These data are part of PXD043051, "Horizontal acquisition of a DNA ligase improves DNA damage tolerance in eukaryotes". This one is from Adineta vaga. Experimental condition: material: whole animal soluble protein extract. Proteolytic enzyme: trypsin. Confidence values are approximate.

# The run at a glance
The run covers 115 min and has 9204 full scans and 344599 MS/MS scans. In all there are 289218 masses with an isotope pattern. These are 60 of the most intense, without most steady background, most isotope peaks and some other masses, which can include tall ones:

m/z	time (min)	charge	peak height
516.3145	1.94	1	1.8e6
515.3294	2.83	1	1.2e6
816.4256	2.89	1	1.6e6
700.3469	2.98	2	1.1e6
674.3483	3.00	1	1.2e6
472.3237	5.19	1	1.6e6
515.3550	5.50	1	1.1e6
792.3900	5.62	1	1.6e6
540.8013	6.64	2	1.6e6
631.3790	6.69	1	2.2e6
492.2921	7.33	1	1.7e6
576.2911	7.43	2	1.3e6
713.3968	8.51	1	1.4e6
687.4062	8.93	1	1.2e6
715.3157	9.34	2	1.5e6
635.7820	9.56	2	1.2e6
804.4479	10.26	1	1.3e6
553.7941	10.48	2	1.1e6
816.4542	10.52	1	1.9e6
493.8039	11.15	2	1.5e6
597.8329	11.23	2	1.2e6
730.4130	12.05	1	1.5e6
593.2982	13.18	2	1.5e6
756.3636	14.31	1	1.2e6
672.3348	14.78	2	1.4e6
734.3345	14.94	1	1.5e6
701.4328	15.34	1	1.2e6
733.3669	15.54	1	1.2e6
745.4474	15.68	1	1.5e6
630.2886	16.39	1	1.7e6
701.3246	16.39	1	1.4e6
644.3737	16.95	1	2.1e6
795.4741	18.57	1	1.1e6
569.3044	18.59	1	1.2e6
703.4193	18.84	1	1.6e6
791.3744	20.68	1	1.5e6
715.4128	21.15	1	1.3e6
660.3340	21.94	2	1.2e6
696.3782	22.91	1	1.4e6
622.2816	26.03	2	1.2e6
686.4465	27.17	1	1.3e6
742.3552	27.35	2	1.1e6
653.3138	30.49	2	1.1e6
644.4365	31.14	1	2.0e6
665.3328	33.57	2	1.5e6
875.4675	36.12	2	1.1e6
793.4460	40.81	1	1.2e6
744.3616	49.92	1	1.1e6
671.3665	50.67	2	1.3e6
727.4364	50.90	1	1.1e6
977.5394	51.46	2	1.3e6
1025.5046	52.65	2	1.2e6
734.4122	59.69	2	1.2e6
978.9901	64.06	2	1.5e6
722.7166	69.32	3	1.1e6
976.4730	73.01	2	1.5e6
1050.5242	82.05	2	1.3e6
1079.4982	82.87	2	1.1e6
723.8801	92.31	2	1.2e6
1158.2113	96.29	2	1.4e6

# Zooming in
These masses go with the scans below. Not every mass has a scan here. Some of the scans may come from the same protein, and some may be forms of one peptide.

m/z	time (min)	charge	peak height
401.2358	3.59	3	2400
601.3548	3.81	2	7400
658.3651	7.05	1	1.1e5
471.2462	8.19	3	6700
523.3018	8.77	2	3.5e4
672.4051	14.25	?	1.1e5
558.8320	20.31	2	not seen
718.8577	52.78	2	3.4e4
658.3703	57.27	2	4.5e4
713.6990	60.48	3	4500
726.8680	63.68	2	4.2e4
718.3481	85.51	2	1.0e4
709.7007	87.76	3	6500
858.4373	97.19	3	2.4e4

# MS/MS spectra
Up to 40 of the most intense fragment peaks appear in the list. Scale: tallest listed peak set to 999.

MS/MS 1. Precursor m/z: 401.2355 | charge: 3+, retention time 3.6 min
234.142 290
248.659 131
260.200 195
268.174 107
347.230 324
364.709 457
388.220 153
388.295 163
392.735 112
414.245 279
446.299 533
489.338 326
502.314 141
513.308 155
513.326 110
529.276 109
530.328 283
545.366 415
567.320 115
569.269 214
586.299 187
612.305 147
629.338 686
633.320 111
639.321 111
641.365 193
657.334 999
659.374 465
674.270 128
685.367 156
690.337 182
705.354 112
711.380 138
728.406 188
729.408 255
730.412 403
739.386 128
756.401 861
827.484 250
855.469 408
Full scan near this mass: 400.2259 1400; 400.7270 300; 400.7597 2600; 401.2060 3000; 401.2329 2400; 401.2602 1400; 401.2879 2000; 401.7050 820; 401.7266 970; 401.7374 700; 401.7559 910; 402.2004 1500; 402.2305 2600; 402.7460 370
Hits:
#1 RKEDGAVVISK, 99%
Explained peaks:
234.142 290 y2
248.659 131 ?
260.200 195 ?
268.174 107 b2-17
347.230 324 y3
364.709 457 ?
388.220 153 ?
388.295 163 ?
392.735 112 ?
414.245 279 b3
446.299 533 y4
489.338 326 ?
502.314 141 ?
513.308 155 ?
513.326 110 ?
529.276 109 b4
530.328 283 ?
545.366 415 y5
567.320 115 ?
569.269 214 b5-17
586.299 187 b5
612.305 147 ?
629.338 686 a6
633.320 111 ?
639.321 111 b6-18
641.365 193 ?
657.334 999 b6
659.374 465 ?
674.270 128 ?
685.367 156 ?
690.337 182 ?
705.354 112 ?
711.380 138 ?
728.406 188 a7
729.408 255 ?
730.412 403 ?
739.386 128 b7-17
756.401 861 b7
827.484 250 ?
855.469 408 b8

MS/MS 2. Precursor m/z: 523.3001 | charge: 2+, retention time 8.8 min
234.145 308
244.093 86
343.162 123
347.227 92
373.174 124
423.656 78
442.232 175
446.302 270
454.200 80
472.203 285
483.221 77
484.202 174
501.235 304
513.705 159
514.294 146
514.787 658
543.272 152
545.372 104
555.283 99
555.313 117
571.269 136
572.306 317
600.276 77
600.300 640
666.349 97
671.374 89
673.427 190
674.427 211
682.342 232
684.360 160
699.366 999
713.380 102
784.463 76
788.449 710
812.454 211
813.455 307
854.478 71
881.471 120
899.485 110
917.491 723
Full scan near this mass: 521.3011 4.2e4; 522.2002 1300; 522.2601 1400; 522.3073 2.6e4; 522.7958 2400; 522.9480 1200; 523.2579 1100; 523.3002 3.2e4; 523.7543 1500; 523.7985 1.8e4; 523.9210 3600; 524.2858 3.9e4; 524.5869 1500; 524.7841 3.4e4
Compared with scan 1, the neutral mass is about 156.10 Da lighter. Recurring here: that scan's y2, y3, y4 and y5. Shifted by that mass: that scan's b4 to 373.17 (b3 here), b6 to 501.24 (b5 here), b7 to 600.30 (b6 here), b8 to 699.37 (b7 here).
Hits:
#1 KEDGAVVISK, 99%
Explained peaks:
234.145 308 y2
244.093 86 internal DGA
343.162 123 internal DGAV
347.227 92 y3
373.174 124 b3
423.656 78 ?
442.232 175 ?
446.302 270 y4
454.200 80 ?
472.203 285 ?
483.221 77 b5-18
484.202 174 b5-17
501.235 304 b5
513.705 159 ?
514.294 146 precursor-18^2+
514.787 658 precursor-17^2+
543.272 152 ?
545.372 104 y5
555.283 99 ?
555.313 117 ?
571.269 136 ?
572.306 317 a6
600.276 77 ?
600.300 640 b6
666.349 97 ?
671.374 89 a7
673.427 190 y7
674.427 211 ?
682.342 232 b7-17
684.360 160 ?
699.366 999 b7
713.380 102 ?
784.463 76 a8
788.449 710 y8
812.454 211 b8
813.455 307 ?
854.478 71 ?
881.471 120 b9-18
899.485 110 b9
917.491 723 y9

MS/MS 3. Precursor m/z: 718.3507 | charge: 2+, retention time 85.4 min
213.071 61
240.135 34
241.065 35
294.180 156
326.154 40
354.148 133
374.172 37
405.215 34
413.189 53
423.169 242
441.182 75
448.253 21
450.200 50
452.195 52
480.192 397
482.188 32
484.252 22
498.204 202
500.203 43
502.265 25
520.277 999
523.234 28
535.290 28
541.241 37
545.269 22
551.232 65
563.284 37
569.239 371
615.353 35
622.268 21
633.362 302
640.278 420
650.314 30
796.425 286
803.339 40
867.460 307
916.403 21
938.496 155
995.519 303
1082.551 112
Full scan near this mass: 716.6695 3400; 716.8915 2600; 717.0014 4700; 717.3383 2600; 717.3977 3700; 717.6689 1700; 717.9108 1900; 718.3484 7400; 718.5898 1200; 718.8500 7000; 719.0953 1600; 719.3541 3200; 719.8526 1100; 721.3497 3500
Hits:
#1 C(pyrocam)PLSGAAYLPEFK, 75%
Explained peaks:
213.071 61 a2
240.135 34 ?
241.065 35 b2
294.180 156 y2
326.154 40 a3
354.148 133 b3
374.172 37 internal PEF
405.215 34 y3-18
413.189 53 a4
423.169 242 b4-18
441.182 75 b4
448.253 21 ?
450.200 50 ?
452.195 52 ?
480.192 397 b5-18
482.188 32 ?
484.252 22 ?
498.204 202 b5
500.203 43 ?
502.265 25 y4-18
520.277 999 y4
523.234 28 ?
535.290 28 ?
541.241 37 a6
545.269 22 ?
551.232 65 b6-18
563.284 37 ?
569.239 371 b6
615.353 35 y5-18
622.268 21 b7-18
633.362 302 y5
640.278 420 b7
650.314 30 ?
796.425 286 y6
803.339 40 b8
867.460 307 y7
916.403 21 ?
938.496 155 y8
995.519 303 y9
1082.551 112 y10

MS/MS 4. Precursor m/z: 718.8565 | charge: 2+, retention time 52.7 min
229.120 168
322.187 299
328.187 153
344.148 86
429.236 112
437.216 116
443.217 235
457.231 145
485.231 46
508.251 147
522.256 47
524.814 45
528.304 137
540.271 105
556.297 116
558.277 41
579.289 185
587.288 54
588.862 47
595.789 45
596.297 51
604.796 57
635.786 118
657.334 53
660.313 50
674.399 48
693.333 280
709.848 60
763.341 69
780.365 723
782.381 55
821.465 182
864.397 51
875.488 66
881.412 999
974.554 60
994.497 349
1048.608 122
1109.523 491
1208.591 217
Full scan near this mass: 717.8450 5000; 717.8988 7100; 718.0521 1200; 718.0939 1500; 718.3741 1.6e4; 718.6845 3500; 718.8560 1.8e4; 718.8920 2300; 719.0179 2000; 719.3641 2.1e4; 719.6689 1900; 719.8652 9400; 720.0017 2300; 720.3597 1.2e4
Hits:
#1 AE(me)IDLTSNAADFR, 85%
Explained peaks:
229.120 168 internal ID
322.187 299 y2
328.187 153 b3
344.148 86 ?
429.236 112 ?
437.216 116 y3
443.217 235 b4
457.231 145 ?
485.231 46 ?
508.251 147 y4
522.256 47 ?
524.814 45 ?
528.304 137 a5
540.271 105 ?
556.297 116 b5
558.277 41 ?
579.289 185 y5
587.288 54 ?
588.862 47 ?
595.789 45 ?
596.297 51 ?
604.796 57 ?
635.786 118 ?
657.334 53 ?
660.313 50 ?
674.399 48 ?
693.333 280 y6
709.848 60 precursor-18^2+
763.341 69 y7-17
780.365 723 y7
782.381 55 ?
821.465 182 ?
864.397 51 ?
875.488 66 ?
881.412 999 y8
974.554 60 ?
994.497 349 y9
1048.608 122 ?
1109.523 491 y10
1208.591 217 ?

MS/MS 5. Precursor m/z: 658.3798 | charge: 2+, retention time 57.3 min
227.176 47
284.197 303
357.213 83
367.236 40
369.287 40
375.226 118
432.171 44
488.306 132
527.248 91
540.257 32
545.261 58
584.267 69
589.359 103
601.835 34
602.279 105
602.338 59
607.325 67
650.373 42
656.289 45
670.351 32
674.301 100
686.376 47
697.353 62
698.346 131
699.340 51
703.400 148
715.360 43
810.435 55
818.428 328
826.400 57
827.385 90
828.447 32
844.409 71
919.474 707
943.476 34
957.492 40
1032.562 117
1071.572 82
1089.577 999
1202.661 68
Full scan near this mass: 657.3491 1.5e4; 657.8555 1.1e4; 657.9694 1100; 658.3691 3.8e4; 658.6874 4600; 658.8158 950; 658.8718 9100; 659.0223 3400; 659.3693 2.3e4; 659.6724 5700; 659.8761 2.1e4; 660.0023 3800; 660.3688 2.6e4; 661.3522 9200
Hits:
#1 LIGLTDNTIEVK, 99%
Explained peaks:
227.176 47 b2
284.197 303 b3
357.213 83 y3-18
367.236 40 ?
369.287 40 ?
375.226 118 y3
432.171 44 internal TDNT
488.306 132 y4
527.248 91 ?
540.257 32 ?
545.261 58 ?
584.267 69 ?
589.359 103 y5
601.835 34 y11^2+
602.279 105 ?
602.338 59 ?
607.325 67 ?
650.373 42 ?
656.289 45 ?
670.351 32 ?
674.301 100 ?
686.376 47 y6-17
697.353 62 ?
698.346 131 ?
699.340 51 ?
703.400 148 y6
715.360 43 ?
810.435 55 b8-18
818.428 328 y7
826.400 57 ?
827.385 90 ?
828.447 32 b8
844.409 71 ?
919.474 707 y8
943.476 34 ?
957.492 40 ?
1032.562 117 y9
1071.572 82 y10-18
1089.577 999 y10
1202.661 68 y11

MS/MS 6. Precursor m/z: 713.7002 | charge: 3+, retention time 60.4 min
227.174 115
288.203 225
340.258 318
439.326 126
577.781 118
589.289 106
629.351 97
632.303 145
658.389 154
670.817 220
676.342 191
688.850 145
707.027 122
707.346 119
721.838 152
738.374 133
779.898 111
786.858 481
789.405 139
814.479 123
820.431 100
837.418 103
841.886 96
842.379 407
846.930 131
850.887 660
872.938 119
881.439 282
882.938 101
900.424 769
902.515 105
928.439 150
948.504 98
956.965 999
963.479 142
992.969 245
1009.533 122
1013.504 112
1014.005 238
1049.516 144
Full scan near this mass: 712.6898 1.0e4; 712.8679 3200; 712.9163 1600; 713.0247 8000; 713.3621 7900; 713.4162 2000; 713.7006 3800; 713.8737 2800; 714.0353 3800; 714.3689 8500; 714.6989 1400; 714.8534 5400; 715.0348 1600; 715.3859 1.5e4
Hits: unknown

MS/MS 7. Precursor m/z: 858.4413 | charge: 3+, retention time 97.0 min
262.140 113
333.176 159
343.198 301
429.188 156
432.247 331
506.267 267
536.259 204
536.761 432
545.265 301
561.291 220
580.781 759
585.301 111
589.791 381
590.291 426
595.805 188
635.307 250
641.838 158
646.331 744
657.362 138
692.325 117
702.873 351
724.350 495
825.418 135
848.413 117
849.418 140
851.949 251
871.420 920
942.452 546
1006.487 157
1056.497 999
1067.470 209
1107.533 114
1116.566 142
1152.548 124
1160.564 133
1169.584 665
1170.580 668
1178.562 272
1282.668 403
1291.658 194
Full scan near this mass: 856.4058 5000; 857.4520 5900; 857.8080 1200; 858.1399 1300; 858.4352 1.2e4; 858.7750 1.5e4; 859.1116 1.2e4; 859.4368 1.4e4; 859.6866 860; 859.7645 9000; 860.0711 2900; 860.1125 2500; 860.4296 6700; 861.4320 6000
Hits:
#1 TLQYEGGVGTTALLVNAFYEVAEK, 90%
Explained peaks:
262.140 113 ?
333.176 159 ?
343.198 301 b3
429.188 156 ?
432.247 331 ?
506.267 267 b4
536.259 204 ?
536.761 432 ?
545.265 301 ?
561.291 220 ?
580.781 759 ?
585.301 111 y10^2+
589.791 381 ?
590.291 426 ?
595.805 188 ?
635.307 250 b5
641.838 158 y11^2+
646.331 744 ?
657.362 138 ?
692.325 117 b6
702.873 351 ?
724.350 495 ?
825.418 135 ?
848.413 117 b8
849.418 140 ?
851.949 251 ?
871.420 920 ?
942.452 546 ?
1006.487 157 b10
1056.497 999 ?
1067.470 209 ?
1107.533 114 b11
1116.566 142 ?
1152.548 124 y10-17
1160.564 133 b12-18
1169.584 665 y10
1170.580 668 y10 M+1
1178.562 272 b12
1282.668 403 y11
1291.658 194 b13

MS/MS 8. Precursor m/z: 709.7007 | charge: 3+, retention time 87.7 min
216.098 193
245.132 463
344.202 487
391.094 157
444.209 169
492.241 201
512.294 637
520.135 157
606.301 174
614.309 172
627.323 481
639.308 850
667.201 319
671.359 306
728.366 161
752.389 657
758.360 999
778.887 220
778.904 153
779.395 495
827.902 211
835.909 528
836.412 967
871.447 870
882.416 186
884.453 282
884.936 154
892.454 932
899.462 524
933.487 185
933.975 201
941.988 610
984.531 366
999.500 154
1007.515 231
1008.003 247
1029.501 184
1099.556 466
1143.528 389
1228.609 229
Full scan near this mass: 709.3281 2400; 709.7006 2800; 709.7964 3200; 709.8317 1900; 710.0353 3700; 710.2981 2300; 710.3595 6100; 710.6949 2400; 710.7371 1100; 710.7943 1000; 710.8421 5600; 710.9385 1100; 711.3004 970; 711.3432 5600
Hits:
#1 IMVLNTDLQDILMDHSLR, 99%
Explained peaks:
216.098 193 internal NT
245.132 463 b2
344.202 487 b3
391.094 157 ?
444.209 169 internal LNTD
492.241 201 ?
512.294 637 y4
520.135 157 ?
606.301 174 ?
614.309 172 y10^2+
627.323 481 y5
639.308 850 ?
667.201 319 ?
671.359 306 ?
728.366 161 y12^2+
752.389 657 ?
758.360 999 y6
778.887 220 y13^2+
778.904 153 ?
779.395 495 ?
827.902 211 ?
835.909 528 y14^2+
836.412 967 y14^2+ M+1
871.447 870 y7
882.416 186 ?
884.453 282 ?
884.936 154 ?
892.454 932 y15^2+
899.462 524 ?
933.487 185 y16-17^2+
933.975 201 ?
941.988 610 y16^2+
984.531 366 y8
999.500 154 ?
1007.515 231 y17^2+
1008.003 247 ?
1029.501 184 ?
1099.556 466 y9
1143.528 389 ?
1228.609 229 ?
Probable second peptide in the scan: DC(cam)DEFIFWMR [z=2] - b3 391.09, y3 492.24, b4 520.14, y4 639.31, b5 667.20, y5 752.39, y6 899.46, y8 1143.53

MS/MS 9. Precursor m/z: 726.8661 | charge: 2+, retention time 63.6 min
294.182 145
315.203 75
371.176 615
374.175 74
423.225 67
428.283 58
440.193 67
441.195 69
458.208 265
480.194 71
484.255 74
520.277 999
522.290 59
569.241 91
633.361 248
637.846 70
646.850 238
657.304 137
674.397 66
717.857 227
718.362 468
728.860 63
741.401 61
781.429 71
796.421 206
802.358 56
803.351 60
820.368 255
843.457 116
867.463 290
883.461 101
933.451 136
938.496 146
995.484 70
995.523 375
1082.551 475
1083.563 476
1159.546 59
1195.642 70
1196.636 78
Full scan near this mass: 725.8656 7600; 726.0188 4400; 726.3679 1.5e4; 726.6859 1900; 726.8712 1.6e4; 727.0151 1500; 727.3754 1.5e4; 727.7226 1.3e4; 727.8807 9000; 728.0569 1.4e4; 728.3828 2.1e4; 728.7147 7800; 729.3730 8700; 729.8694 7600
Hits:
#1 C(cam)PLSGAAYLPEFK, 99%
Explained peaks:
294.182 145 y2
315.203 75 ?
371.176 615 b3
374.175 74 ?
423.225 67 y3
428.283 58 ?
440.193 67 b4-18
441.195 69 ?
458.208 265 b4
480.194 71 ?
484.255 74 ?
520.277 999 y4
522.290 59 ?
569.241 91 ?
633.361 248 y5
637.846 70 y12-18^2+
646.850 238 y12^2+
657.304 137 b7
674.397 66 ?
717.857 227 precursor-18^2+
718.362 468 ?
728.860 63 ?
741.401 61 ?
781.429 71 ?
796.421 206 y6
802.358 56 b8-18
803.351 60 ?
820.368 255 b8
843.457 116 ?
867.463 290 y7
883.461 101 ?
933.451 136 b9
938.496 146 y8
995.484 70 ?
995.523 375 y9
1082.551 475 y10
1083.563 476 y10 M+1
1159.546 59 b11
1195.642 70 y11
1196.636 78 y11 M+1

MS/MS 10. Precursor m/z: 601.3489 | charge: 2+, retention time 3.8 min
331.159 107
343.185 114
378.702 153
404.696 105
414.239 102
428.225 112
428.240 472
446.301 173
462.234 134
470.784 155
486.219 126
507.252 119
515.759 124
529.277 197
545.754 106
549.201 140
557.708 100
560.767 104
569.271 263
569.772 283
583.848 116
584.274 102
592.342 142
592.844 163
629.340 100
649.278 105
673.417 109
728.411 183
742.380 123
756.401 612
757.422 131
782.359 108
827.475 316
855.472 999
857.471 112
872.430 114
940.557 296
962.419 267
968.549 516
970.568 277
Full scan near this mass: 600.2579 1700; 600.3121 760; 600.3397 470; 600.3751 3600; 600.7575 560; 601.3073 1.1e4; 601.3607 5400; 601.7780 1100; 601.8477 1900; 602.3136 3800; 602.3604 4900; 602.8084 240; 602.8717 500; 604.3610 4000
Same neutral mass as scan 1, at another charge and at about the same time. The peaks in common include that scan's b3, b4, b7, b8 and y4.
Hits:
#1 RKEDGAVVISK, 95%
Explained peaks:
331.159 107 ?
343.185 114 ?
378.702 153 b7^2+
404.696 105 ?
414.239 102 b3
428.225 112 ?
428.240 472 b8^2+
446.301 173 y4
462.234 134 ?
470.784 155 ?
486.219 126 ?
507.252 119 ?
515.759 124 ?
529.277 197 b4
545.754 106 ?
549.201 140 ?
557.708 100 ?
560.767 104 ?
569.271 263 b5-17
569.772 283 ?
583.848 116 ?
584.274 102 ?
592.342 142 precursor-18^2+
592.844 163 precursor-17^2+
629.340 100 ?
649.278 105 ?
673.417 109 y7
728.411 183 a7
742.380 123 ?
756.401 612 b7
757.422 131 ?
782.359 108 ?
827.475 316 a8
855.472 999 b8
857.471 112 ?
872.430 114 ?
940.557 296 a9
962.419 267 ?
968.549 516 b9
970.568 277 ?

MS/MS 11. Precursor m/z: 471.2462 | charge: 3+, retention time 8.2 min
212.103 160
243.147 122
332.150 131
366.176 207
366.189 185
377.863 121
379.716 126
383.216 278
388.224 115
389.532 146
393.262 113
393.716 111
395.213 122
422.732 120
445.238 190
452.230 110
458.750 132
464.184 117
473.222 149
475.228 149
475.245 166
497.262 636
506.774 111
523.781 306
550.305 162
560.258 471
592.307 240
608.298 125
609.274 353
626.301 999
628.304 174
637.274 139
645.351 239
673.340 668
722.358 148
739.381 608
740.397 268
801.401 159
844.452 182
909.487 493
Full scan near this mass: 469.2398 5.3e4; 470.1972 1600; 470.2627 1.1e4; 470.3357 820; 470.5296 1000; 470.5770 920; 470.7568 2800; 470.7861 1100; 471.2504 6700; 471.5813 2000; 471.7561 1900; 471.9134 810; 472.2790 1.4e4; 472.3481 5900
Hits:
#1 DLHHGIIENHAR, 99%
Explained peaks:
212.103 160 ?
243.147 122 ?
332.150 131 ?
366.176 207 b3
366.189 185 y3-17
377.863 121 ?
379.716 126 ?
383.216 278 y3
388.224 115 ?
389.532 146 ?
393.262 113 ?
393.716 111 b7^2+
395.213 122 ?
422.732 120 ?
445.238 190 ?
452.230 110 ?
458.750 132 ?
464.184 117 ?
473.222 149 ?
475.228 149 ?
475.245 166 ?
497.262 636 y4
506.774 111 ?
523.781 306 y9^2+
550.305 162 ?
560.258 471 b5
592.307 240 y10^2+
608.298 125 y5-18
609.274 353 y5-17
626.301 999 y5
628.304 174 ?
637.274 139 ?
645.351 239 a6
673.340 668 b6
722.358 148 y6-17
739.381 608 y6
740.397 268 ?
801.401 159 ?
844.452 182 ?
909.487 493 y8

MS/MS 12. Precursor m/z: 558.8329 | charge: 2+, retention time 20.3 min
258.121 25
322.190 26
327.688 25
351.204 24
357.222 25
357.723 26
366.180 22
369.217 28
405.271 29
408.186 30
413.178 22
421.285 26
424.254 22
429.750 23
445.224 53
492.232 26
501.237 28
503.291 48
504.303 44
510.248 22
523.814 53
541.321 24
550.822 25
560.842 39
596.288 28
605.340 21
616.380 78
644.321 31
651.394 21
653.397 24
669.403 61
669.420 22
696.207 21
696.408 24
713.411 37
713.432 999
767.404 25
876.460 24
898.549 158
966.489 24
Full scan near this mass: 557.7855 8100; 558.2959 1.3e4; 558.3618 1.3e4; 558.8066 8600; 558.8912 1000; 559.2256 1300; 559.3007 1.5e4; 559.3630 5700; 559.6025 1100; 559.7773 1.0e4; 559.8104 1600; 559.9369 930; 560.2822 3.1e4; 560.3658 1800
Hits: no reliable match

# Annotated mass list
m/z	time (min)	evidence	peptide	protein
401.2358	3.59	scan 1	RKEDGAVVISK	Dolichyl-diphosphooligosaccharide--protein glycosyltransferase subunit 2 (A0A813WDL4)
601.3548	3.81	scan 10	RKEDGAVVISK	Dolichyl-diphosphooligosaccharide--protein glycosyltransferase subunit 2 (A0A813WDL4)
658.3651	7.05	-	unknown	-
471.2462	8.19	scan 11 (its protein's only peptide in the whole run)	DLHHGIIENHAR	Uncharacterized protein (A0A814DEP1) (rests on one peptide)
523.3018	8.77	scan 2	KEDGAVVISK	Dolichyl-diphosphooligosaccharide--protein glycosyltransferase subunit 2 (A0A813WDL4)
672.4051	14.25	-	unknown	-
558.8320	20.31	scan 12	unknown	-
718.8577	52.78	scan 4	AE(me)IDLTSNAADFR	Dolichyl-diphosphooligosaccharide--protein glycosyltransferase subunit 2 (A0A813WDL4)
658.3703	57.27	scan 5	LIGLTDNTIEVK	Dolichyl-diphosphooligosaccharide--protein glycosyltransferase subunit 2 (A0A813WDL4)
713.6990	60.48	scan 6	unknown	-
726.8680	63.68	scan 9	C(cam)PLSGAAYLPEFK	Coatomer subunit alpha (A0A814KRY4)
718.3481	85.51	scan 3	C(pyrocam)PLSGAAYLPEFK (uncertain)	Coatomer subunit alpha (A0A814KRY4), if the peptide is right
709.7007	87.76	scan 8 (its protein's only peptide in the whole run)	IMVLNTDLQDILMDHSLR	Uncharacterized protein (A0A814L4K3) (rests on one peptide)
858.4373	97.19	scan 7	TLQYEGGVGTTALLVNAFYEVAEK	Dolichyl-diphosphooligosaccharide--protein glycosyltransferase subunit 2 (A0A813WDL4)

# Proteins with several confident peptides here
- Scans 1, 2, 4, 5, 7 and 10: 5 peptides of Dolichyl-diphosphooligosaccharide--protein glycosyltransferase subunit 2 (EDS130_LOCUS7438, A0A813WDL4, Adineta ricciae). These scans cover residues 198-221, 312-322, 363-374 and 469-481 of its 640 residues.